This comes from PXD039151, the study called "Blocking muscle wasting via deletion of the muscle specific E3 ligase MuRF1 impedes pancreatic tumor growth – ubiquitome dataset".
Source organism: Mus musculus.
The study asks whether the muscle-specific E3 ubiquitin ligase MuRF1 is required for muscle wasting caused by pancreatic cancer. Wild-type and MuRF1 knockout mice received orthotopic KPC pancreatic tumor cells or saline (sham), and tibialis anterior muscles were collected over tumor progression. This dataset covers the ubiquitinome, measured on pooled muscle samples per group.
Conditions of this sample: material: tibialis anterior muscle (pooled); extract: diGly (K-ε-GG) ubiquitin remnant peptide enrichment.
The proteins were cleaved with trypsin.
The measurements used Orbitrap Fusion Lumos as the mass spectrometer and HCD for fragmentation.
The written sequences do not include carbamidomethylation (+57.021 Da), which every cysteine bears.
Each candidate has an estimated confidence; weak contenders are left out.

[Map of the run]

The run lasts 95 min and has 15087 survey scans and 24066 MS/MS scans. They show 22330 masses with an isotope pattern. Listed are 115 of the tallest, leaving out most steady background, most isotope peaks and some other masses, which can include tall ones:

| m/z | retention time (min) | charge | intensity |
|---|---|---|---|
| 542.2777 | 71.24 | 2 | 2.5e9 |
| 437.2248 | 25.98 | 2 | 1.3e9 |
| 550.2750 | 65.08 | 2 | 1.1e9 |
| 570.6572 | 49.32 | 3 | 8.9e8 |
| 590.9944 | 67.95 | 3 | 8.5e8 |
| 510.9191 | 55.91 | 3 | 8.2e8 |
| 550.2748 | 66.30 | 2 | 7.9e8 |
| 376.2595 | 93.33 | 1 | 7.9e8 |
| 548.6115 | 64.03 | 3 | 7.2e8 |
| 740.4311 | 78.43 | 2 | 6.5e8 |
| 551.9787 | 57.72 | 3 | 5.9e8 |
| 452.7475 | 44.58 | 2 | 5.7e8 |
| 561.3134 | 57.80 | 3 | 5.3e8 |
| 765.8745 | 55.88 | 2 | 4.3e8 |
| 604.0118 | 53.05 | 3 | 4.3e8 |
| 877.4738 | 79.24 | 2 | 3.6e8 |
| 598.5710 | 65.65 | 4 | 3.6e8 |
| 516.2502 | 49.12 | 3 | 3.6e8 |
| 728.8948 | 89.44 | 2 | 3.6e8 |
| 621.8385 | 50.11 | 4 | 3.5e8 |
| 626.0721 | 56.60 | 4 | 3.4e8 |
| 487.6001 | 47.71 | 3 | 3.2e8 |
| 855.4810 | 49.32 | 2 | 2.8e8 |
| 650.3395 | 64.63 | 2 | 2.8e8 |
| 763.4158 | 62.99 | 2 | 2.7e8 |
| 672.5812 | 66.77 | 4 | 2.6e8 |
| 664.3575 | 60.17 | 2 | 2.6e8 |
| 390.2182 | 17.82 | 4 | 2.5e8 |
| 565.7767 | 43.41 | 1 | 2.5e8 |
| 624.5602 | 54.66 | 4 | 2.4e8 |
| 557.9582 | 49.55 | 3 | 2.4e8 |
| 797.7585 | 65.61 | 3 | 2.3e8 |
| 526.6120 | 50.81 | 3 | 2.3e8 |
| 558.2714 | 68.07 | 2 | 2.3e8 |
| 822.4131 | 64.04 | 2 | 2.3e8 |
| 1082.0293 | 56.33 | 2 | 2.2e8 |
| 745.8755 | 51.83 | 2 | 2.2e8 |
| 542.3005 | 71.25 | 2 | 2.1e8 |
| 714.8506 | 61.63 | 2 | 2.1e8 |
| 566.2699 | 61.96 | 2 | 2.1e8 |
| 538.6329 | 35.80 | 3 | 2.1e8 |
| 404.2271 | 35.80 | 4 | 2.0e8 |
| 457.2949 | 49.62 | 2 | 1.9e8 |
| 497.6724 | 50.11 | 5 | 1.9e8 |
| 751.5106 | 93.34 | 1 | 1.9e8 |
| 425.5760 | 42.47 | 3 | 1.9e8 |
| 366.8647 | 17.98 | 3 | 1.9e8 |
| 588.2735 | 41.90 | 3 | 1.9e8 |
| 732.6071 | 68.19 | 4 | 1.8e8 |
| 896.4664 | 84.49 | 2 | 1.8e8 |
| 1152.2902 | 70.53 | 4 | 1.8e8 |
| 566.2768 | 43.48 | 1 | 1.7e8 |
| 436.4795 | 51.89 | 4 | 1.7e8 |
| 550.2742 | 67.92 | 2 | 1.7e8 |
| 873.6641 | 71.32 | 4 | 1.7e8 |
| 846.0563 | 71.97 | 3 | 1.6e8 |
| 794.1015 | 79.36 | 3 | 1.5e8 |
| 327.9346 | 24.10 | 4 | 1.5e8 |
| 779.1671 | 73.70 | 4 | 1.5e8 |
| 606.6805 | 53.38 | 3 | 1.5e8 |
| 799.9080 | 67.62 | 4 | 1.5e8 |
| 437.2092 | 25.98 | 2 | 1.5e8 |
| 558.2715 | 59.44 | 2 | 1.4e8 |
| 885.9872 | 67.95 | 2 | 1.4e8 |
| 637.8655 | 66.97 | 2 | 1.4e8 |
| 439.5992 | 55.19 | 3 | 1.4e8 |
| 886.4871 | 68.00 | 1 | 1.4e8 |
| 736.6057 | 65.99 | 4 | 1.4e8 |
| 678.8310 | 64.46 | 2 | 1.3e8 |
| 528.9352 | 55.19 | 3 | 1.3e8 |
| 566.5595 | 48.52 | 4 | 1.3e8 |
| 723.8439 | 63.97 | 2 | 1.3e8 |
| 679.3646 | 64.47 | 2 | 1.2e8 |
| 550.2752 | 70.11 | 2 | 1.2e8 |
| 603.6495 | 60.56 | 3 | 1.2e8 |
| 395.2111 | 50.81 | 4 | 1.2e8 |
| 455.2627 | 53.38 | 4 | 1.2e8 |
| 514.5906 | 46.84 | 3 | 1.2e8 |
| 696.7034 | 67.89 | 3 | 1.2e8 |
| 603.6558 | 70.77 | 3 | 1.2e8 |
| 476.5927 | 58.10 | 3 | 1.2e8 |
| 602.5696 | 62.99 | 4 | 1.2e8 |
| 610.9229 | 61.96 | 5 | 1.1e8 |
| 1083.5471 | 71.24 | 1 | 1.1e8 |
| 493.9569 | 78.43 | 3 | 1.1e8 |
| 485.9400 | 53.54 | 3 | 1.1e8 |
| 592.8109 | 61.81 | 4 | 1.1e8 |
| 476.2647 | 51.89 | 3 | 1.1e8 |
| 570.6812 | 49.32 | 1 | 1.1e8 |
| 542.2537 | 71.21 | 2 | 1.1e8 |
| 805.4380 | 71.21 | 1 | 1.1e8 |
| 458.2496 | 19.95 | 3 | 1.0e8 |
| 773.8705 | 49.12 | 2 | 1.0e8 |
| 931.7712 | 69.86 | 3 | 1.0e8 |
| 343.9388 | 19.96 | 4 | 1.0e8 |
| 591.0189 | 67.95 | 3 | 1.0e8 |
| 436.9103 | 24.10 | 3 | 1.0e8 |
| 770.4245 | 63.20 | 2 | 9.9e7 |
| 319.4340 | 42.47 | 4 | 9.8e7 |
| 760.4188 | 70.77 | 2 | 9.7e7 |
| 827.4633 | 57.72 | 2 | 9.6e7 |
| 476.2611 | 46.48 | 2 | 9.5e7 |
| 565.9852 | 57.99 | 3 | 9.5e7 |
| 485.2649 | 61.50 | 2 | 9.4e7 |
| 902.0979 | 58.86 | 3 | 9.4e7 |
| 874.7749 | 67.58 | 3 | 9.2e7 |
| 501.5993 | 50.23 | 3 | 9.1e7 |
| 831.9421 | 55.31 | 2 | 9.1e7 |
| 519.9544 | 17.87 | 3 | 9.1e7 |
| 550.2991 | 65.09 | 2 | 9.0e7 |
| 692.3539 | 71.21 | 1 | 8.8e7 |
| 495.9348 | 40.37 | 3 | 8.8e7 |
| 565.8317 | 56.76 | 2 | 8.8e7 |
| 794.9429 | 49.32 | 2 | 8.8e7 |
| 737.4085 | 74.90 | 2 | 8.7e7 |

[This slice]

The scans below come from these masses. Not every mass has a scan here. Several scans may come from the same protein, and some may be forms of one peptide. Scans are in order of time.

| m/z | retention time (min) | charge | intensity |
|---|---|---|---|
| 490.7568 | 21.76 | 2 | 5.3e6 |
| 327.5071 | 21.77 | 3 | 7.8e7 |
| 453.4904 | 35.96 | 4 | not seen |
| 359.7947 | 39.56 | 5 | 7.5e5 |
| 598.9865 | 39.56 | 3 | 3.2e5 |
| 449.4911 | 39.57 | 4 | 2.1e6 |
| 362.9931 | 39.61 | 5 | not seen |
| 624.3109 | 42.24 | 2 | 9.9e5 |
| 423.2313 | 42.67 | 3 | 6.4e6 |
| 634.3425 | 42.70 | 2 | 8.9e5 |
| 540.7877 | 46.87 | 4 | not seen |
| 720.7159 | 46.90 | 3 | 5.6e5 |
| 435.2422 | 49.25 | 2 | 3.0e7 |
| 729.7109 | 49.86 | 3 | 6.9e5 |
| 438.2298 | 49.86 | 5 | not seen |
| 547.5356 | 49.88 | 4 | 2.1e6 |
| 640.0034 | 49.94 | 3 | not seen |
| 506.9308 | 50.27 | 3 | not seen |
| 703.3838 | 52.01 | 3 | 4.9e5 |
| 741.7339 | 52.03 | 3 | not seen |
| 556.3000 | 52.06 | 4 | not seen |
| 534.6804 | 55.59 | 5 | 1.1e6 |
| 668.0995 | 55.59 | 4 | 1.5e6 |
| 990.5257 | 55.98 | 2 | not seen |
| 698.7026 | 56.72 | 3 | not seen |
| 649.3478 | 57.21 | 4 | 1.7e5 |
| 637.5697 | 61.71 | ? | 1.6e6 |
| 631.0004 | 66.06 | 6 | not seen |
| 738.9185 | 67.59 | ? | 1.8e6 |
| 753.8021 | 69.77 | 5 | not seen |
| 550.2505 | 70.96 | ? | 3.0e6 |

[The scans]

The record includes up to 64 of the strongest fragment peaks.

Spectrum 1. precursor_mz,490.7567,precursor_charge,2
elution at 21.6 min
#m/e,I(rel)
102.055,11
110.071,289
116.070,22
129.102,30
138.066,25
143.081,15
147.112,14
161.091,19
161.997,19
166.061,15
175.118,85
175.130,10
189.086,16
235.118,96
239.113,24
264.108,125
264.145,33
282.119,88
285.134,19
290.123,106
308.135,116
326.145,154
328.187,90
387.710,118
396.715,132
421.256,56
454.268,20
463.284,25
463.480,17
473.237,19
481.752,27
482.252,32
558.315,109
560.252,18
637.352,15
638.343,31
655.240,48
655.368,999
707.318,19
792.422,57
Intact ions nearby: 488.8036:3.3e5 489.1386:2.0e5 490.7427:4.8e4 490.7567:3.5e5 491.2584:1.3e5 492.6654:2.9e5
Top candidate: STHPHFVR - almost certain
From: Myosin-4 (Myh4, Q5SX39) (or a close relative)
Matched peaks: y1 at 175.12, y3 at 421.26, y4 at 558.32, y5 at 655.37, y5^2 at 328.19, y6 at 792.42, y6^2 at 396.72, b2 at 189.09, b3 at 326.15, b5 at 560.25, b6 at 707.32, y5-NH3 at 638.34, b3-H2O at 308.14, a2 at 161.09, precursor-H2O^2 at 481.75, internal-HP at 235.12, internal-TH at 239.11, internal-HF at 285.13, imm(H) at 110.07, precursor-H2O^2 isotope at 482.25

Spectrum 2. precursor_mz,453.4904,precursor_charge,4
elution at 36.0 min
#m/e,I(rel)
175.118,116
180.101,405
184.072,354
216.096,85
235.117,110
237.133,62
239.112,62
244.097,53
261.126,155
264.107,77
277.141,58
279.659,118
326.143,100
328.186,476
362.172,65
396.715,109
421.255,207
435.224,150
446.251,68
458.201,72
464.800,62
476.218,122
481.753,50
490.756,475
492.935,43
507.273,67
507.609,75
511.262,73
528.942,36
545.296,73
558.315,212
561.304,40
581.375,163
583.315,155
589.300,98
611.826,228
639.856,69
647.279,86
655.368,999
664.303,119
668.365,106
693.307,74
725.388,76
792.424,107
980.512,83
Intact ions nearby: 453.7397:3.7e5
Compared with scan 1, this peptide measures about 830.43 Da heavier. The peaks in common include scan 1's y1, y3, y4, y5, y5^2, y6 and y6^2.
Top candidate: LM[+15.9949]TNLK[+114.0429]STHPHFVR - almost certain
From: Myosin-4 (Myh4, Q5SX39)
Matched peaks: y1 at 175.12, y3 at 421.26, y4 at 558.32, y4^2 at 279.66, y5 at 655.37, y5^2 at 328.19, y6 at 792.42, y6^2 at 396.72, y8 at 980.51, y8^2 at 490.76, y9^2 at 611.83, y10^2 at 668.37, y11^2 at 725.39, b2 at 261.13, b3 at 362.17, b4 at 476.22, b5 at 589.30, y8-H2O^2 at 481.75, b4-H2O at 458.20, a5 at 561.30, internal-TN at 216.10, internal-HP at 235.12, internal-TH at 239.11, internal-STH at 326.14

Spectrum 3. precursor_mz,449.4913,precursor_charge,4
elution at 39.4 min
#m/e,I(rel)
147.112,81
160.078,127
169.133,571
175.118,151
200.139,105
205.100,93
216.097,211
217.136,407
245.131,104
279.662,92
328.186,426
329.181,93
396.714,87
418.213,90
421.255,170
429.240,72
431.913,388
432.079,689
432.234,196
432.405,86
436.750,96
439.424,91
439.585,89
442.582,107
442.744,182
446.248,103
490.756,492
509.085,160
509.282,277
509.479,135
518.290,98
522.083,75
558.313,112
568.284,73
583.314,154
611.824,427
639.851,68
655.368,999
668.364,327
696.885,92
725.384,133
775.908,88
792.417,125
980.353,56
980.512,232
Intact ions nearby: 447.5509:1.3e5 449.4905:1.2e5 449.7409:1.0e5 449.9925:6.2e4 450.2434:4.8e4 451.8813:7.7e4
Against scan 2, the neutral mass is about 16.00 Da lighter. Shared peaks include that scan's y5^2, y6, y6^2, y8, y8^2, y9^2, y10^2 and y11^2. Moved by the same mass: that scan's b2 to 245.13.
Top candidate: LMTNLK[+114.0429]STHPHFVR - almost certain
From: Myosin-4 (Myh4, Q5SX39)
Matched peaks: y1 at 175.12, y3 at 421.26, y4 at 558.31, y4^2 at 279.66, y5 at 655.37, y5^2 at 328.19, y6 at 792.42, y6^2 at 396.71, y8 at 980.51, y8^2 at 490.76, y9^2 at 611.82, y10^2 at 668.36, y11^2 at 725.38, y12^2 at 775.91, b2 at 245.13, b7-H2O^2 at 442.74, a2 at 217.14, internal-TN at 216.10, internal-TNL at 329.18, internal-K[+114.0429]STH at 568.28

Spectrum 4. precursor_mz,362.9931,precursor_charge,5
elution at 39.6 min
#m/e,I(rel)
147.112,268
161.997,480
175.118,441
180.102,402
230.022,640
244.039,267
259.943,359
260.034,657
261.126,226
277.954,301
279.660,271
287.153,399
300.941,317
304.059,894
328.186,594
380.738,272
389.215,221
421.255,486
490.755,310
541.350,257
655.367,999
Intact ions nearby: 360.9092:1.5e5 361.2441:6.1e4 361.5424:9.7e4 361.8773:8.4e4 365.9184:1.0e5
Same neutral mass as scan 2, at another charge, but 4 min later. Recurring here: scan 2's b2, y1, y3, y4^2, y5, y5^2 and y8^2.
Top candidate: LM[+15.9949]TNLK[+114.0429]STHPHFVR - highly likely
From: Myosin-4 (Myh4, Q5SX39)
Matched peaks: y1 at 175.12, y3 at 421.26, y4^2 at 279.66, y5 at 655.37, y5^2 at 328.19, y8^2 at 490.76, b2 at 261.13

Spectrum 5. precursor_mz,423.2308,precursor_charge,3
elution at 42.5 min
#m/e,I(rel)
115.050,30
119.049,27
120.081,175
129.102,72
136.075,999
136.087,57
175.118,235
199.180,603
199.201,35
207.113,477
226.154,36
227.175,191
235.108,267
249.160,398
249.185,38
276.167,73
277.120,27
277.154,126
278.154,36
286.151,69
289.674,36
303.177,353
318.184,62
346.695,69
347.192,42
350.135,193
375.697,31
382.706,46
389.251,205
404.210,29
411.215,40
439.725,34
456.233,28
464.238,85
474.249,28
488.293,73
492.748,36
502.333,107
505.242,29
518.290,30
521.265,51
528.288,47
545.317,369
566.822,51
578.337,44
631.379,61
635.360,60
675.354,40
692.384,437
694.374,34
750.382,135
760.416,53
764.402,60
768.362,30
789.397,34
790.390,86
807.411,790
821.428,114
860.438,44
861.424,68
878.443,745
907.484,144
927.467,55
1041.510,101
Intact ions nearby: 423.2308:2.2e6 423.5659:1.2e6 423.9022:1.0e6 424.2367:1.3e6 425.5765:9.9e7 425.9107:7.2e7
Top candidate: ILYADFK[+114.0429]QR - almost certain
From: Myosin-4 (Myh4, Q5SX39) (or a close relative)
Matched peaks: y1 at 175.12, y2 at 303.18, y3 at 545.32, y4 at 692.38, y4^2 at 346.70, y5 at 807.41, y5^2 at 404.21, y6 at 878.44, y6^2 at 439.73, y7 at 1041.51, y7^2 at 521.27, b2 at 227.18, y2-NH3 at 286.15, y3-NH3 at 528.29, y4-NH3 at 675.35, y5-H2O at 789.40, y5-NH3 at 790.39, y6-H2O at 860.44, y6-NH3 at 861.42, b7-H2O^2 at 474.25, a2 at 199.18, internal-YA-CO at 207.11, internal-YA at 235.11, internal-LY-CO at 249.16, internal-LY at 277.15, internal-YAD at 350.14, internal-DFK[+114.0429] at 505.24, imm(F) at 120.08, imm(Y) at 136.08
Probable second peptide in the scan: HPKFEEILTR, 3+, precursor 423.90. Ions: y2 at 276.17, y3 at 389.25, y4 at 502.33, y5 at 631.38, y6 at 760.42, b6 at 768.36, y7 at 907.48

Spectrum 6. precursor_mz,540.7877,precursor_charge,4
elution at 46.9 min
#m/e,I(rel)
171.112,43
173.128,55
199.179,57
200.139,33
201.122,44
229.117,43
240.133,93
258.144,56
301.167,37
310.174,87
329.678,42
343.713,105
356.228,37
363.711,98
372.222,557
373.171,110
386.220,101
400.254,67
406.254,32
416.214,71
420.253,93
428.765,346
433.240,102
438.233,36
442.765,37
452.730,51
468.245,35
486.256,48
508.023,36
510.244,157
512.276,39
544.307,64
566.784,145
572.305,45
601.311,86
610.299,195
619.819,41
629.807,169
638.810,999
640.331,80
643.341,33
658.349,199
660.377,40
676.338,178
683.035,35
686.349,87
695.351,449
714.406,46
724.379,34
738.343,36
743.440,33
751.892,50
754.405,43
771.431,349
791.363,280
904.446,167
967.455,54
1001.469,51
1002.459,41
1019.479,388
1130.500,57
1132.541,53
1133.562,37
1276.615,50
Top candidate: KASEK[+114.0429]LLGSIDIDHTQYK - almost certain
From: Myosin-4 (Myh4, Q5SX39) (or a close relative)
Matched peaks: y2 at 310.17, y3 at 438.23, y5 at 676.34, y6 at 791.36, y7 at 904.45, y7^2 at 452.73, y8 at 1019.48, y8^2 at 510.24, y9^2 at 566.78, y10^2 at 610.30, y11 at 1276.62, y11^2 at 638.81, y12^2 at 695.35, y13^2 at 751.89, b2 at 200.14, b4 at 416.21, b5 at 658.35, b5^2 at 329.68, b6 at 771.43, b6^2 at 386.22, b7^2 at 442.77, y8-H2O at 1001.47, y8-NH3 at 1002.46, y11-H2O^2 at 629.81, y12-H2O^2 at 686.35, b5-H2O at 640.33, b6-NH3 at 754.41, a6 at 743.44, internal-LG at 171.11, internal-SI-CO at 173.13, internal-SI at 201.12, internal-ID at 229.12, internal-LGS-H2O at 240.13, internal-LGS at 258.14, internal-K[+114.0429]L at 356.23, internal-GSID at 373.17, internal-SEK[+114.0429]L at 572.31

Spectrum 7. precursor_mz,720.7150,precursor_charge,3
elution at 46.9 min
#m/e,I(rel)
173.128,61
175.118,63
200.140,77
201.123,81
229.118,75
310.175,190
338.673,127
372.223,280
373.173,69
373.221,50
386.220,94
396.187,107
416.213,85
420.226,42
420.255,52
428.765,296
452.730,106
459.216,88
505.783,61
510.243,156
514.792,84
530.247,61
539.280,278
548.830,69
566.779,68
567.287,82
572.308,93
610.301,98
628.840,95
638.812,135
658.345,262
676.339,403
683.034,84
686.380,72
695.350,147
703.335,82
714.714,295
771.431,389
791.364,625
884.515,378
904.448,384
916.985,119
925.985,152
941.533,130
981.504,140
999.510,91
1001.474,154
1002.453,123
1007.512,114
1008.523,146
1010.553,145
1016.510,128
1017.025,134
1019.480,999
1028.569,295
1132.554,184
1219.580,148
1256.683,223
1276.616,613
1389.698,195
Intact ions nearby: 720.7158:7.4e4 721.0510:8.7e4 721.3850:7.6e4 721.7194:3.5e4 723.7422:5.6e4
Same neutral mass as scan 6, in a different charge state and at about the same time. Recurring here: that scan's y7^2, y8, y8^2, y9^2, y10^2, y11, y11^2 and y12^2.
Top candidate: KASEK[+114.0429]LLGSIDIDHTQYK - almost certain
From: Myosin-4 (Myh4, Q5SX39) (or a close relative)
Matched peaks: y2 at 310.18, y4 at 539.28, y5 at 676.34, y5^2 at 338.67, y6 at 791.36, y6^2 at 396.19, y7 at 904.45, y7^2 at 452.73, y8 at 1019.48, y8^2 at 510.24, y9 at 1132.55, y9^2 at 566.78, y10 at 1219.58, y10^2 at 610.30, y11 at 1276.62, y11^2 at 638.81, y12 at 1389.70, y12^2 at 695.35, y17^2 at 1016.51, b2 at 200.14, b4 at 416.21, b5 at 658.35, b6 at 771.43, b6^2 at 386.22, b7 at 884.52, b8 at 941.53, b9 at 1028.57, b9^2 at 514.79, b11 at 1256.68, b11^2 at 628.84, b16^2 at 925.99, b17^2 at 1007.51, y8-H2O at 1001.47, y8-NH3 at 1002.45, b9-H2O at 1010.55, b9-H2O^2 at 505.78, b16-H2O^2 at 916.99, precursor-H2O^3 at 714.71, internal-SI-CO at 173.13, internal-SI at 201.12, internal-ID at 229.12, internal-GSID at 373.17, internal-SEK[+114.0429] at 459.22

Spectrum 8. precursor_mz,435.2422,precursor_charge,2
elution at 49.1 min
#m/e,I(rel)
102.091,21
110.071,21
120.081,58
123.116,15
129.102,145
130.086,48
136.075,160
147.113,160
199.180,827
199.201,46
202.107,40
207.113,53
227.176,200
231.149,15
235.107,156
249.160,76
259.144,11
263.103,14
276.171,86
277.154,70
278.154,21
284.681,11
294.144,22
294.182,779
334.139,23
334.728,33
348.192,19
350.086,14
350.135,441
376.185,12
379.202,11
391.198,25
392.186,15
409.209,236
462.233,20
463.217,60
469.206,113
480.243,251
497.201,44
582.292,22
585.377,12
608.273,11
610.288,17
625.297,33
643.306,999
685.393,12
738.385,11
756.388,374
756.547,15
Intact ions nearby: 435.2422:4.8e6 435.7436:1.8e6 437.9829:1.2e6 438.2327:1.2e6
Relative to scan 5, this peptide measures about 398.20 Da lighter. Shared peaks include that scan's b2. Moved by the same mass: that scan's y3 to 147.11 (y1 here), y4 to 294.18 (y2 here), y5 to 409.21 (y3 here), y6 to 480.24 (y4 here), y7 to 643.31 (y5 here).
Top candidate: ILYADFK - almost certain
From: Myosin-4 (Myh4, Q5SX39) (or a close relative)
Matched peaks: y1 at 147.11, y2 at 294.18, y3 at 409.21, y4 at 480.24, y5 at 643.31, y6 at 756.39, b2 at 227.18, y1-H2O at 129.10, y1-NH3 at 130.09, y2-H2O at 276.17, y2-NH3 at 277.15, y3-H2O at 391.20, y3-NH3 at 392.19, y4-H2O at 462.23, y4-NH3 at 463.22, y5-H2O at 625.30, y6-H2O at 738.39, a2 at 199.18, internal-YA-CO at 207.11, internal-YA at 235.11, internal-DF at 263.10, internal-ADF at 334.14, internal-LYA at 348.19, internal-YAD at 350.14, internal-YADF at 497.20, imm(F) at 120.08, imm(Y) at 136.08

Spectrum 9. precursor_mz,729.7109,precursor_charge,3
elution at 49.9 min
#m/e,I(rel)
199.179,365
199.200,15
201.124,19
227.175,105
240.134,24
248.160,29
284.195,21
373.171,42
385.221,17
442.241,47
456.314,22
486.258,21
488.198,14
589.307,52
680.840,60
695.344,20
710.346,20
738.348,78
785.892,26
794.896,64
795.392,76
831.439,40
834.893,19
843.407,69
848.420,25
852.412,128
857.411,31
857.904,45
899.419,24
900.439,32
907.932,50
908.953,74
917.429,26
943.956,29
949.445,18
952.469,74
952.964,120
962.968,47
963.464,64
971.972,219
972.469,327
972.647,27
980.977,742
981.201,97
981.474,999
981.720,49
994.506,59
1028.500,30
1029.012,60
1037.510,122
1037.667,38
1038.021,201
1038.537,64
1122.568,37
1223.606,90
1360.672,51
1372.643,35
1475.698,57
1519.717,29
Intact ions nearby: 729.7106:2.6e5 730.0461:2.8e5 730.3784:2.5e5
Top candidate: LLGSIDIDHTQYK[+114.0429]FGHTK - almost certain
From: Myosin-4 (Myh4, Q5SX39) (or a close relative)
Matched peaks: y2 at 248.16, y3 at 385.22, y4 at 442.24, y5 at 589.31, y6 at 831.44, y7 at 994.51, y8 at 1122.57, y9 at 1223.61, y10 at 1360.67, y10^2 at 680.84, y11 at 1475.70, y11^2 at 738.35, y12^2 at 794.90, y13^2 at 852.41, y14^2 at 908.95, y15^2 at 952.47, y16^2 at 980.98, y17^2 at 1037.51, b2 at 227.18, b3 at 284.20, y12-H2O^2 at 785.89, y13-H2O^2 at 843.41, y14-NH3^2 at 900.44, y15-NH3^2 at 943.96, y16-H2O^2 at 971.97, y16-NH3^2 at 972.47, y17-H2O^2 at 1028.50, y17-NH3^2 at 1029.01, a2 at 199.18, internal-SI at 201.12, internal-GSID at 373.17, y12^2 isotope at 795.39, y15^2 isotope at 952.96, y16^2 isotope at 981.47, y17^2 isotope at 1038.02

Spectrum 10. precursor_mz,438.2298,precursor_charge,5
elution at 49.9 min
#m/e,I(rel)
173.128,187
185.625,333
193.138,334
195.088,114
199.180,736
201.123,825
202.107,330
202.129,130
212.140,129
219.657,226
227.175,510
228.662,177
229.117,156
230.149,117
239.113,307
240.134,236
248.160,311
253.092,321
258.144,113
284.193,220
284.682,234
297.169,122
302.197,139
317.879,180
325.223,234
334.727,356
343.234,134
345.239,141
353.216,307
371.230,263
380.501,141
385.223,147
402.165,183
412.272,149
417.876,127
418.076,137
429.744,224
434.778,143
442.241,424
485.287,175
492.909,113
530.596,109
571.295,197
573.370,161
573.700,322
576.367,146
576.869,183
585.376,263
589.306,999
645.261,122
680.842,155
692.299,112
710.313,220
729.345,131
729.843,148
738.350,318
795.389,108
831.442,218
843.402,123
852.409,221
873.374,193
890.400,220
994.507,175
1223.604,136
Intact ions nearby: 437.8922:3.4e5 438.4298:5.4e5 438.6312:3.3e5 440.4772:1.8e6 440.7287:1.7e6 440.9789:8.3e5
Same neutral mass as scan 9, at another charge and at about the same time. Recurring here: that scan's y4, y5, y6, y7, y9, y10^2, y11^2 and y13^2.
Top candidate: LLGSIDIDHTQYK[+114.0429]FGHTK - almost certain
From: Myosin-4 (Myh4, Q5SX39) (or a close relative)
Matched peaks: y2 at 248.16, y3 at 385.22, y4 at 442.24, y5 at 589.31, y6 at 831.44, y7 at 994.51, y9 at 1223.60, y10^2 at 680.84, y11^2 at 738.35, y13^2 at 852.41, b2 at 227.18, b3 at 284.19, b4 at 371.23, y2-H2O at 230.15, y5-H2O at 571.30, y11-H2O^2 at 729.35, y11-NH3^2 at 729.84, y13-H2O^2 at 843.40, b4-H2O at 353.22, a2 at 199.18, a4 at 343.23, internal-LGS-H2O at 240.13, internal-LGS at 258.14

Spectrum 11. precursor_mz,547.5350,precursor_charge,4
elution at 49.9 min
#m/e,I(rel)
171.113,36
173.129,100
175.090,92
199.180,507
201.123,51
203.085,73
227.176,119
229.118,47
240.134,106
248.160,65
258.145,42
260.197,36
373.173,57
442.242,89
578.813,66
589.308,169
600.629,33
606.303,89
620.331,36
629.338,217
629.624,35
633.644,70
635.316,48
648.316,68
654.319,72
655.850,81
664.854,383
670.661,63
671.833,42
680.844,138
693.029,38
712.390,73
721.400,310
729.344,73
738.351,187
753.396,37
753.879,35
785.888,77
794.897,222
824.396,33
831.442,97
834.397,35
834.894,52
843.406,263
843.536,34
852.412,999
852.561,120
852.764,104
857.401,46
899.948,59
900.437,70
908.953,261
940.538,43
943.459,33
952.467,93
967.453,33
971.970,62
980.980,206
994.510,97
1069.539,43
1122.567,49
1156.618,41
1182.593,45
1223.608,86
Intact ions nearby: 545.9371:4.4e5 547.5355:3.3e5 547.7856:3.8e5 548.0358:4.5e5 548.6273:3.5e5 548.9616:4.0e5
The same neutral mass as scan 9, at another charge and at about the same time. Recurring here: scan 9's y9, y10^2, y11^2, y12^2, y13^2, y14^2, y15^2 and y16^2.
Top candidate: LLGSIDIDHTQYK[+114.0429]FGHTK - almost certain
From: Myosin-4 (Myh4, Q5SX39) (or a close relative)
Matched peaks: y2 at 248.16, y4 at 442.24, y5 at 589.31, y6 at 831.44, y7 at 994.51, y8 at 1122.57, y9 at 1223.61, y10^2 at 680.84, y11^2 at 738.35, y12^2 at 794.90, y13^2 at 852.41, y14^2 at 908.95, y14^3 at 606.30, y15^2 at 952.47, y15^3 at 635.32, y16^2 at 980.98, y16^3 at 654.32, b2 at 227.18, y10-H2O^2 at 671.83, y11-H2O^2 at 729.34, y12-H2O^2 at 785.89, y13-H2O^2 at 843.41, y14-H2O^2 at 899.95, y14-NH3^2 at 900.44, y15-H2O^2 at 943.46, y16-H2O^2 at 971.97, a2 at 199.18, internal-LG at 171.11, internal-SI-CO at 173.13, internal-SI at 201.12, internal-ID at 229.12, internal-LGS-H2O at 240.13, internal-LGS at 258.15, internal-GSID at 373.17

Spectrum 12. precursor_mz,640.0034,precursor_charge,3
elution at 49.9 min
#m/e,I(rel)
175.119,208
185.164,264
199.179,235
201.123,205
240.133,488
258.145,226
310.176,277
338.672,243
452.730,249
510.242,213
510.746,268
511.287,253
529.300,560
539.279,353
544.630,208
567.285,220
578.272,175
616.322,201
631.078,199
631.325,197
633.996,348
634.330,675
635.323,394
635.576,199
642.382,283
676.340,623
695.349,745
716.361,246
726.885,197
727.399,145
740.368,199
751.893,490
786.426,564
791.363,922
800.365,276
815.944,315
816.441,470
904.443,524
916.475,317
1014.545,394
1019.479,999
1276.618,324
Compared with scan 6, the neutral mass is about 242.13 Da lighter. Shared peaks include scan 6's y6, y7, y7^2, y8, y8^2, y11, y12^2 and y13^2. Moved by the same mass: scan 6's b6 to 529.30 (b5 here).
Top candidate: ASEKLLGSIDIDHTQYK - almost certain
From: Myosin-4 (Myh4, Q5SX39) (or a close relative)
Matched peaks: y2 at 310.18, y4 at 539.28, y5 at 676.34, y5^2 at 338.67, y6 at 791.36, y7 at 904.44, y7^2 at 452.73, y8 at 1019.48, y8^2 at 510.24, y11 at 1276.62, y12^2 at 695.35, y13^2 at 751.89, y14^2 at 815.94, y16^3 at 616.32, b5 at 529.30, b6 at 642.38, b8 at 786.43, b10 at 1014.55, b5-H2O at 511.29, precursor-H2O^3 at 634.00, precursor-NH3^3 at 634.33, internal-SI at 201.12, internal-EK-H2O at 240.13, internal-EK at 258.15, y8^2 isotope at 510.75, y14^2 isotope at 816.44

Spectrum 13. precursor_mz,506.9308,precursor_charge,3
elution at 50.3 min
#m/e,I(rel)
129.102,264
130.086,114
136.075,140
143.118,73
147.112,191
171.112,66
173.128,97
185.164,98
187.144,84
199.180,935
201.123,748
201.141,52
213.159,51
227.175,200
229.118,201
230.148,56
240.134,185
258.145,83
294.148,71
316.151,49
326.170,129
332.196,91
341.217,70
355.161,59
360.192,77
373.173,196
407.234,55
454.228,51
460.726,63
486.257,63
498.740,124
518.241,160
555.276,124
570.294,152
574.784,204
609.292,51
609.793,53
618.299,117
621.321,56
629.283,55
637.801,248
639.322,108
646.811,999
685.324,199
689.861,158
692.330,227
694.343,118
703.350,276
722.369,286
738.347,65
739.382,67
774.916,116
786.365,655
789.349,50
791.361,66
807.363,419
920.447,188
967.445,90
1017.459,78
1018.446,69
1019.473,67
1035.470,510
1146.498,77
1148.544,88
Top candidate: no peptide assigned

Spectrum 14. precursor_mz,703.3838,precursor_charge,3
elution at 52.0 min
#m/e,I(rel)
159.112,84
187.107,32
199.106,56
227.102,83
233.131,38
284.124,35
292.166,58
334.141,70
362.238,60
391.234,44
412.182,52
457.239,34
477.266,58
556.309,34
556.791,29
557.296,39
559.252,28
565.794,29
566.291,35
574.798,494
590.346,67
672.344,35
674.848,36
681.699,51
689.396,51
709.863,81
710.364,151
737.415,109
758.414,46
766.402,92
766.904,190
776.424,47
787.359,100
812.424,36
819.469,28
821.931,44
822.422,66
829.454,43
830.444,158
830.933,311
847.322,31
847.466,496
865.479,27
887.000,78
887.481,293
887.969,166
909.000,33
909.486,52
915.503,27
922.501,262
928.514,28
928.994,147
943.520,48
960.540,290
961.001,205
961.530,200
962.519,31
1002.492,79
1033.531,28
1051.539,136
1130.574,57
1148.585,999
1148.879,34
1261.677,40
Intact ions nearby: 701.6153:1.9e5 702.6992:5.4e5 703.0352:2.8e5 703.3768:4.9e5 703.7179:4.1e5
Top candidate: YKVLNASAIPEGQFIDSKK - almost certain
From: Myosin-4 (Myh4, Q5SX39) (or a close relative)
Matched peaks: y3 at 362.24, y4 at 477.27, y5 at 590.35, y6 at 737.42, y7 at 865.48, y8 at 922.50, y9 at 1051.54, y10 at 1148.59, y10^2 at 574.80, y11 at 1261.68, y13^2 at 710.36, y17^2 at 909.00, b2 at 292.17, b3 at 391.23, b6 at 689.40, b7 at 776.42, b8 at 847.47, b9 at 960.54, y9-H2O at 1033.53, y10-H2O at 1130.57, y10-H2O^2 at 565.79, y10-NH3^2 at 566.29, b7-H2O at 758.41, b8-H2O at 829.45, b8-NH3 at 830.44, b9-NH3 at 943.52, a8 at 819.47, internal-PE-CO at 199.11, internal-PE at 227.10, internal-PEG at 284.12, internal-PEGQ at 412.18, internal-PEGQF at 559.25

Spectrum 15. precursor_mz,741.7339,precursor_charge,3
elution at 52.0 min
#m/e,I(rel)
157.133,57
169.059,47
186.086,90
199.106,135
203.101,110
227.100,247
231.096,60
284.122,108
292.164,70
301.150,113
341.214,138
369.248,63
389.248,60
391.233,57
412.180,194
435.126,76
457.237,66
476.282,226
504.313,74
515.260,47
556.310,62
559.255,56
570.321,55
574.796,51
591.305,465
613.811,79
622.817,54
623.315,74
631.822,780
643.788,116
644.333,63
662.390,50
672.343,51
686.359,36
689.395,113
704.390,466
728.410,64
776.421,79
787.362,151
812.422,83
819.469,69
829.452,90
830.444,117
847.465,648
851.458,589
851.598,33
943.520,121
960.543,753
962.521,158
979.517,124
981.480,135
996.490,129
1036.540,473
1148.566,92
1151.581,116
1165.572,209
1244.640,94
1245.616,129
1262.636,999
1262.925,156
Top candidate: YKVLNASAIPEGQFIDSK[+114.0429]K via the M+1 peak - almost certain
From: Myosin-4 (Myh4, Q5SX39) (or a close relative)
Matched peaks: y2 at 389.25, y3 at 476.28, y4 at 591.31, y5 at 704.39, y6 at 851.46, y7 at 979.52, y8 at 1036.54, y9 at 1165.57, y10 at 1262.64, y10^2 at 631.82, b2 at 292.16, b3 at 391.23, b4 at 504.31, b6 at 689.40, b7 at 776.42, b8 at 847.47, b9 at 960.54, b13^2 at 686.36, y9-NH3 at 1148.57, y10-H2O at 1244.64, y10-NH3 at 1245.62, y10-H2O^2 at 622.82, y10-NH3^2 at 623.32, b8-H2O at 829.45, b8-NH3 at 830.44, b9-NH3 at 943.52, a8 at 819.47, internal-NA at 186.09, internal-PE-CO at 199.11, internal-PE at 227.10, internal-PEG at 284.12, internal-PEGQ at 412.18

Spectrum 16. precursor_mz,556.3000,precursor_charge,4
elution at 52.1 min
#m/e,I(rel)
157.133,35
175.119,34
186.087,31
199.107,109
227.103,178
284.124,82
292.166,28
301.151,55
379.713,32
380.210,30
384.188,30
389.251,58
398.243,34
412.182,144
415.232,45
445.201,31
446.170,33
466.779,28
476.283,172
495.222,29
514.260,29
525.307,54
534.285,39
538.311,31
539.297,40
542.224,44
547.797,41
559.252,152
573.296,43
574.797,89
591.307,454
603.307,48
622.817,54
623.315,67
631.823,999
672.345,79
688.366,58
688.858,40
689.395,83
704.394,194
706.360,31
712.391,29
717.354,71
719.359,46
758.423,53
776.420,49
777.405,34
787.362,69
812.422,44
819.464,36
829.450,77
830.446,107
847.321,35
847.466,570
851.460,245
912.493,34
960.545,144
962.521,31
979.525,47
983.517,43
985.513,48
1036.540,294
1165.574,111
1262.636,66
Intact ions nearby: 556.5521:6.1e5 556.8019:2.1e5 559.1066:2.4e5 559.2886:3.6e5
Relative to scan 14, the neutral mass is about 114.04 Da heavier. The peaks in common include that scan's b2, b6, b7, b8 and b9. Shifted by that mass: that scan's y3 to 476.28, y4 to 591.31, y5 to 704.39, y6 to 851.46, y7 to 979.53.
Top candidate: YKVLNASAIPEGQFIDSK[+114.0429]K - almost certain
From: Myosin-4 (Myh4, Q5SX39) (or a close relative)
Matched peaks: y2 at 389.25, y3 at 476.28, y4 at 591.31, y5 at 704.39, y6 at 851.46, y7 at 979.53, y8 at 1036.54, y9 at 1165.57, y10 at 1262.64, y10^2 at 631.82, y11^2 at 688.37, b2 at 292.17, b6 at 689.40, b7 at 776.42, b8 at 847.47, b9 at 960.55, y4-H2O at 573.30, y10-H2O^2 at 622.82, y10-NH3^2 at 623.32, b7-H2O at 758.42, b7-H2O^2 at 379.71, b7-NH3^2 at 380.21, b8-H2O at 829.45, b8-NH3 at 830.45, b8-H2O^2 at 415.23, internal-NA at 186.09, internal-PE-CO at 199.11, internal-PE at 227.10, internal-PEG at 284.12, internal-PEGQ at 412.18, internal-DSK[+114.0429] at 445.20, internal-PEGQF at 559.25

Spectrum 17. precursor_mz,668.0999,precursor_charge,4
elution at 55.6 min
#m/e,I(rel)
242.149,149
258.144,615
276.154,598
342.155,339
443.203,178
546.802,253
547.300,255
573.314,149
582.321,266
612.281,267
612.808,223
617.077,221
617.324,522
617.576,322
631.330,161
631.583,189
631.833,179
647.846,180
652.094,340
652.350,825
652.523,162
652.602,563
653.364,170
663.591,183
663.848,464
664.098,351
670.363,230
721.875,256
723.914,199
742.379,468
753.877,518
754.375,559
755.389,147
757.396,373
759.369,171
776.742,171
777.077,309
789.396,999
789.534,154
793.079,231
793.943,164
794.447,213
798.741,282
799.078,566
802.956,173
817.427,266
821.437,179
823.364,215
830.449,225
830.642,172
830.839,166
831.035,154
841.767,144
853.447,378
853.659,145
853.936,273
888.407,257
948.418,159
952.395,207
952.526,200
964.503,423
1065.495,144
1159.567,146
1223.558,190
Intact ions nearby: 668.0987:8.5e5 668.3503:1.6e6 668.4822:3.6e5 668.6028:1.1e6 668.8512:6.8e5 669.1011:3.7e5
Top candidate: FGHTKVFFKAGLLGTLEEM[+15.9949]RDEK - almost certain
From: Myosin-4 (Myh4, Q5SX39)
Matched peaks: y2 at 276.15, y6 at 823.36, y7 at 952.40, y8 at 1065.50, y10 at 1223.56, y10^2 at 612.28, y13^2 at 753.88, y14^2 at 789.40, y15^2 at 853.45, y20^3 at 776.74, y21^4 at 617.08, y22^4 at 631.33, b3 at 342.16, b4 at 443.20, b6 at 670.36, b7 at 817.43, b8 at 964.50, b9^2 at 546.80, b10^2 at 582.32, b13^2 at 723.91, b15^2 at 802.96, b21^3 at 798.74, b22^3 at 841.77, y2-H2O at 258.14, y7-CH4SO at 888.41, y13-CH4SO^2 at 721.88, y14-CH4SO^2 at 757.40, b6-H2O at 652.35, b10-H2O^2 at 573.31, b15-H2O^2 at 793.94, b15-NH3^2 at 794.45, precursor-CH4SO^4 at 652.09, precursor-H2O^4 at 663.59, precursor-NH3^4 at 663.85, internal-AGL at 242.15, b9^2 isotope at 547.30, y21^4 isotope at 617.32, y21^4 2nd isotope at 617.58, y22^4 isotope at 631.58, y22^4 2nd isotope at 631.83, precursor-NH3^4 isotope at 664.10, y13^2 isotope at 754.38, y20^3 isotope at 777.08, b21^3 isotope at 799.08

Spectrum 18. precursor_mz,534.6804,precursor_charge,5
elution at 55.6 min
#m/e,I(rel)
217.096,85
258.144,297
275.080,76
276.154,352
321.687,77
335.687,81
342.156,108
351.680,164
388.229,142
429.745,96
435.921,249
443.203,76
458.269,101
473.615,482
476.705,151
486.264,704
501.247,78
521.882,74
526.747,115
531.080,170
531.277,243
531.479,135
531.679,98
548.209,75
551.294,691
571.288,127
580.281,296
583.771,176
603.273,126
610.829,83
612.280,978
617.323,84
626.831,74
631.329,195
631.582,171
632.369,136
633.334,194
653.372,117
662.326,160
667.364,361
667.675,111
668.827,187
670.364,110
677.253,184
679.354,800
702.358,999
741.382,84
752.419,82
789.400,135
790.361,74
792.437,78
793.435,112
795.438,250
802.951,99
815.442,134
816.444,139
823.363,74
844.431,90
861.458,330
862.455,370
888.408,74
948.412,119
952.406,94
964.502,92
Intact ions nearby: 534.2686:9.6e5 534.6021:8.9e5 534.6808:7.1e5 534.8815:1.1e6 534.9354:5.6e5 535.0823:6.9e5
The same neutral mass as scan 17, at another charge and at about the same time. The peaks in common include scan 17's b6, b8, b15^2, y2, y6, y7, y10^2 and y14^2.
Top candidate: FGHTKVFFKAGLLGTLEEM[+15.9949]RDEK - almost certain
From: Myosin-4 (Myh4, Q5SX39)
Matched peaks: y2 at 276.15, y6 at 823.36, y7 at 952.41, y7^2 at 476.71, y9^2 at 583.77, y10^2 at 612.28, y11^2 at 668.83, y14^2 at 789.40, b3 at 342.16, b4 at 443.20, b5 at 571.29, b6 at 670.36, b6^2 at 335.69, b8 at 964.50, b11^2 at 610.83, b12^2 at 667.36, b14^2 at 752.42, b15^2 at 802.95, y2-H2O at 258.14, y7-CH4SO at 888.41, y10-CH4SO^2 at 580.28, y10-H2O^2 at 603.27, y15-H2O^2 at 844.43, precursor-CH4SO^5 at 521.88, precursor-H2O^5 at 531.08, precursor-NH3^5 at 531.28, internal-EM[+15.9949]RD at 548.21, precursor-NH3^5 isotope at 531.48, precursor-NH3^5 2nd isotope at 531.68

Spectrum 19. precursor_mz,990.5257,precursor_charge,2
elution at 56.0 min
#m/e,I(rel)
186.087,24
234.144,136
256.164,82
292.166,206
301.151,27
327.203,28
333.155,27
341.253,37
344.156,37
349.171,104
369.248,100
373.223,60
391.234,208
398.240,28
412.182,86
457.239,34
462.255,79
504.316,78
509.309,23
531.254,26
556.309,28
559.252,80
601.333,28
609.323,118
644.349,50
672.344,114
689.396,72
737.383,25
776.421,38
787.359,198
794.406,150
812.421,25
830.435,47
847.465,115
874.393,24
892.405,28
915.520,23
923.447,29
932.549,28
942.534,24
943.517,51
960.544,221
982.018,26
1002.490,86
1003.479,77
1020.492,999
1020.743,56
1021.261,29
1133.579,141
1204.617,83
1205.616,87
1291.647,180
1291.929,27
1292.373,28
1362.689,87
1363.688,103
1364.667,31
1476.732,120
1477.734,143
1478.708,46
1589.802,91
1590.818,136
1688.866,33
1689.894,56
Relative to scan 14, this peptide measures about 128.09 Da lighter. Recurring here: that scan's b2, b3, b6, b7, b8 and b9. Moved by the same mass: that scan's y3 to 234.14 (y2 here), y4 to 349.17 (y3 here), y5 to 462.26 (y4 here), y6 to 609.32 (y5 here), y7 to 737.38 (y6 here).
Top candidate: YKVLNASAIPEGQFIDSK - almost certain
From: Myosin-4 (Myh4, Q5SX39) (or a close relative)
Matched peaks: y2 at 234.14, y3 at 349.17, y4 at 462.26, y5 at 609.32, y6 at 737.38, y7 at 794.41, y8 at 923.45, y9 at 1020.49, y10 at 1133.58, y11 at 1204.62, y12 at 1291.65, y13 at 1362.69, y14 at 1476.73, y15 at 1589.80, y16 at 1688.87, b2 at 292.17, b3 at 391.23, b4 at 504.32, b6 at 689.40, b7 at 776.42, b8 at 847.47, b9 at 960.54, y9-H2O at 1002.49, y9-NH3 at 1003.48, b3-H2O at 373.22, b5-NH3 at 601.33, b8-NH3 at 830.44, b9-H2O at 942.53, b9-NH3 at 943.52, a9 at 932.55, precursor-NH3^2 at 982.02, internal-NA at 186.09, internal-VLN at 327.20, internal-GQF at 333.16, internal-KVL at 341.25, internal-NASA at 344.16, internal-VLNA at 398.24, internal-PEGQ at 412.18, internal-PEGQF at 559.25, y11 isotope at 1205.62, y13 isotope at 1363.69, y14 isotope at 1477.73, y15 isotope at 1590.82

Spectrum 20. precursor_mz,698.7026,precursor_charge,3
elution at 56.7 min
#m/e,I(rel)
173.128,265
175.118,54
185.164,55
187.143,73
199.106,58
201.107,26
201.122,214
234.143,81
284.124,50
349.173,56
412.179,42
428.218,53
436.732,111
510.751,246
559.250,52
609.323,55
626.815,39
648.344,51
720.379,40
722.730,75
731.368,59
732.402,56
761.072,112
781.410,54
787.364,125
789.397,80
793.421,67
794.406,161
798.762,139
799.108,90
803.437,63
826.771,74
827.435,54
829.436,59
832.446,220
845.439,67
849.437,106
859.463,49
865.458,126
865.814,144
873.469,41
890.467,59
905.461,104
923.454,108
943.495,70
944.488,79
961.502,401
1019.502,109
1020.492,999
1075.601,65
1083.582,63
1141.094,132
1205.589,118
Against scan 19, this peptide measures about 114.05 Da heavier. Shared peaks include that scan's y2, y3, y5, y7, y8 and y9. Shifted by that mass: scan 19's b6 to 803.44, b7 to 890.47, b8 to 961.50.
Top candidate: YK[+114.0429]VLNASAIPEGQFIDSK - almost certain
From: Myosin-4 (Myh4, Q5SX39) (or a close relative)
Matched peaks: y2 at 234.14, y3 at 349.17, y5 at 609.32, y7 at 794.41, y8 at 923.45, y9 at 1020.49, y9^2 at 510.75, b5 at 732.40, b6 at 803.44, b7 at 890.47, b8 at 961.50, b15^2 at 873.47, b7-H2O^2 at 436.73, b8-H2O at 943.50, b8-NH3 at 944.49, internal-PEG at 284.12, internal-PEGQ at 412.18, internal-PEGQF at 559.25

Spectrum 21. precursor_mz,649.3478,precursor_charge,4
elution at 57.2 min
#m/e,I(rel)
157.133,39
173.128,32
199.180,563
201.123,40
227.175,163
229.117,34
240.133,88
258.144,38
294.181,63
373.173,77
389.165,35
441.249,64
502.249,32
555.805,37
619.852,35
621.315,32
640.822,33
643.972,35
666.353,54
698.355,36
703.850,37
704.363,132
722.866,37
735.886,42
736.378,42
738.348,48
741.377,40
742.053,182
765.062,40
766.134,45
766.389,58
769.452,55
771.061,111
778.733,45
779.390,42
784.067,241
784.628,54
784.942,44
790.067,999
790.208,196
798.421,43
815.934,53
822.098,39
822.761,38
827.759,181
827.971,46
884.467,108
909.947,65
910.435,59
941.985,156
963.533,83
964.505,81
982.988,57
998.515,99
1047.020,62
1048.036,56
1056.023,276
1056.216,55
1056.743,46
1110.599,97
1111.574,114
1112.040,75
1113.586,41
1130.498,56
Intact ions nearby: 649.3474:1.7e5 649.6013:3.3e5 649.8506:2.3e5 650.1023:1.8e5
Compared with scan 10, this peptide measures about 407.25 Da heavier. Recurring here: scan 10's b2. Moved by the same mass, divided by the ion's charge: scan 10's y10^2 to 884.47 (y14^2 here), y11^2 to 941.99 (y15^2 here), y13^2 to 1056.02 (y17^2 here).
Top candidate: LLGSIDIDHTQYKFGHTKVFFK - almost certain
From: Myosin-4 (Myh4, Q5SX39) (or a close relative)
Matched peaks: y2 at 294.18, y3 at 441.25, y6 at 769.45, y8 at 963.53, y9 at 1110.60, y9^2 at 555.81, y10^2 at 619.85, y13^2 at 815.93, y14^2 at 884.47, y15^2 at 941.99, y16^2 at 998.52, y17^2 at 1056.02, y17^3 at 704.36, y18^3 at 742.05, y19^3 at 771.06, y20^3 at 790.07, y21^3 at 827.76, b2 at 227.18, b9 at 964.51, y17-H2O^2 at 1047.02, a2 at 199.18, internal-SI-CO at 173.13, internal-SI at 201.12, internal-ID at 229.12, internal-LGS-H2O at 240.13, internal-LGS at 258.14

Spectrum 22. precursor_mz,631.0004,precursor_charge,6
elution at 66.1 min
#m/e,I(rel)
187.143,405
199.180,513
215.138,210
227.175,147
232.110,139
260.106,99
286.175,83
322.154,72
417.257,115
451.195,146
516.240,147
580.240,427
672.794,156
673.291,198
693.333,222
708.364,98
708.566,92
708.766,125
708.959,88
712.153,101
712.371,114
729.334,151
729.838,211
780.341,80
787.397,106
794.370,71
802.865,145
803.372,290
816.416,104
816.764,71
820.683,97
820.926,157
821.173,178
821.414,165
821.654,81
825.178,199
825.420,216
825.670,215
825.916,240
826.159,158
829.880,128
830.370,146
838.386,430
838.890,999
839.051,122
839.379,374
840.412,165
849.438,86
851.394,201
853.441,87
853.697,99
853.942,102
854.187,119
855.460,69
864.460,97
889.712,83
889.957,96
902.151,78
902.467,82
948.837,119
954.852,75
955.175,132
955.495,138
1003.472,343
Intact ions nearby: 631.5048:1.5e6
Top candidate: LLGSIDIDHTQYKFGHTKVFFKAGLLGTLEEM[+15.9949]R - highly likely
From: Myosin-4 (Myh4, Q5SX39)
Matched peaks: y2 at 322.15, y3 at 451.20, y4 at 580.24, y5 at 693.33, y6 at 794.37, y7 at 851.39, b2 at 227.18, b14^2 at 816.42, b21^3 at 816.76, b24^3 at 902.15, y4-CH4SO at 516.24, y7-CH4SO at 787.40, y15-NH3^2 at 855.46, a2 at 199.18

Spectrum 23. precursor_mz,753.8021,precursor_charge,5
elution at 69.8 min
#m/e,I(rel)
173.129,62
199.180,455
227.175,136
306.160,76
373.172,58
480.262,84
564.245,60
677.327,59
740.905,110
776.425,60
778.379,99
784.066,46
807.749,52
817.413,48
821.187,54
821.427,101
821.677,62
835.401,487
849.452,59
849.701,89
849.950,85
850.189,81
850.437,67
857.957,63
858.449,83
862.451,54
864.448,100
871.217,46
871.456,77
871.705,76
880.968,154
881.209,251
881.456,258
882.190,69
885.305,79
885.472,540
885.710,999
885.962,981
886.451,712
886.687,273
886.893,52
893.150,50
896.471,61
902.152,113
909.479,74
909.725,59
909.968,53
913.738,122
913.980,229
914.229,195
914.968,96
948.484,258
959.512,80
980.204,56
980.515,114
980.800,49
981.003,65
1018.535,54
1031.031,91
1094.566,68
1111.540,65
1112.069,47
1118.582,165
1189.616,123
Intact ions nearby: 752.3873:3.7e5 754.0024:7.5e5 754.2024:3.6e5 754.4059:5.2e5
Against scan 22, the neutral mass is about 15.98 Da lighter. Shared peaks include scan 22's b2 and b24^3. Shifted by that mass: that scan's y4 to 564.25, y6 to 778.38, y7 to 835.40.
Top candidate: LLGSIDIDHTQYKFGHTKVFFKAGLLGTLEEMR - highly likely
From: Myosin-4 (Myh4, Q5SX39)
Matched peaks: y2 at 306.16, y4 at 564.25, y5 at 677.33, y6 at 778.38, y7 at 835.40, y8 at 948.48, y10 at 1118.58, y11 at 1189.62, y26^3 at 1018.54, y28^3 at 1094.57, b2 at 227.18, b24^3 at 902.15, a2 at 199.18, internal-GSID at 373.17

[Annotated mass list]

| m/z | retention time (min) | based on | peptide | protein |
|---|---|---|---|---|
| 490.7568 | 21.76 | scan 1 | STHPHFVR | Myh4 (or a close relative) |
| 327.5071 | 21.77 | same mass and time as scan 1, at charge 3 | STHPHFVR | Myh4 (or a close relative) |
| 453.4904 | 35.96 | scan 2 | LM[+15.9949]TNLK[+114.0429]STHPHFVR | Myh4 |
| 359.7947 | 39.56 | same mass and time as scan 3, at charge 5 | LMTNLK[+114.0429]STHPHFVR | Myh4 |
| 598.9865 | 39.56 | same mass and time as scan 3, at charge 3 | LMTNLK[+114.0429]STHPHFVR | Myh4 |
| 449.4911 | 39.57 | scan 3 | LMTNLK[+114.0429]STHPHFVR | Myh4 |
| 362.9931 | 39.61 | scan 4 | LM[+15.9949]TNLK[+114.0429]STHPHFVR | Myh4 |
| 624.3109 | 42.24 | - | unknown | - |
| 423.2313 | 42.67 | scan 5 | ILYADFK[+114.0429]QR | Myh4 (or a close relative) |
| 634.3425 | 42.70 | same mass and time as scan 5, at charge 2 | ILYADFK[+114.0429]QR | Myh4 (or a close relative) |
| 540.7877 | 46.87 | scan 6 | KASEK[+114.0429]LLGSIDIDHTQYK | Myh4 (or a close relative) |
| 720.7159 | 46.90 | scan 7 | KASEK[+114.0429]LLGSIDIDHTQYK | Myh4 (or a close relative) |
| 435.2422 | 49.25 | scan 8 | ILYADFK | Myh4 (or a close relative) |
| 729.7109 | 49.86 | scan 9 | LLGSIDIDHTQYK[+114.0429]FGHTK | Myh4 (or a close relative) |
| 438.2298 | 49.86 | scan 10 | LLGSIDIDHTQYK[+114.0429]FGHTK | Myh4 (or a close relative) |
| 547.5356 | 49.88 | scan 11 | LLGSIDIDHTQYK[+114.0429]FGHTK | Myh4 (or a close relative) |
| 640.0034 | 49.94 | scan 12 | ASEKLLGSIDIDHTQYK | Myh4 (or a close relative) |
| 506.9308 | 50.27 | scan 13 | unknown | - |
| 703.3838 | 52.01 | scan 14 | YKVLNASAIPEGQFIDSKK | Myh4 (or a close relative) |
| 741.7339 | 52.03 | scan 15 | YKVLNASAIPEGQFIDSK[+114.0429]K via the M+1 peak | Myh4 (or a close relative) |
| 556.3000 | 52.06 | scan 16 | YKVLNASAIPEGQFIDSK[+114.0429]K | Myh4 (or a close relative) |
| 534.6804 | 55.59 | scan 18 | FGHTKVFFKAGLLGTLEEM[+15.9949]RDEK | Myh4 |
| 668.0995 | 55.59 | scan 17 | FGHTKVFFKAGLLGTLEEM[+15.9949]RDEK | Myh4 |
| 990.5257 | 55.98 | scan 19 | YKVLNASAIPEGQFIDSK | Myh4 (or a close relative) |
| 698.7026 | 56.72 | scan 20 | YK[+114.0429]VLNASAIPEGQFIDSK | Myh4 (or a close relative) |
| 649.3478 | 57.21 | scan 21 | LLGSIDIDHTQYKFGHTKVFFK | Myh4 (or a close relative) |
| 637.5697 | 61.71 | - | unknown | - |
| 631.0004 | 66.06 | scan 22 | LLGSIDIDHTQYKFGHTKVFFKAGLLGTLEEM[+15.9949]R | Myh4 |
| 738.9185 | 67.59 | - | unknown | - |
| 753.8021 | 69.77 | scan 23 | LLGSIDIDHTQYKFGHTKVFFKAGLLGTLEEMR | Myh4 |
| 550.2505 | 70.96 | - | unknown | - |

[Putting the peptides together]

- Scans 1, 2, 3, 4, 5, 6, 7, 8, 9, 10, 11, 12, 14, 15, 16, 17, 18, 19, 20, 21, 22 and 23: 12 peptides of Myosin-4 (Myh4, Q5SX39). These scans cover residues 662-675 and 717-784 of its 1939 residues. 9 of the peptides could also come from a close relative.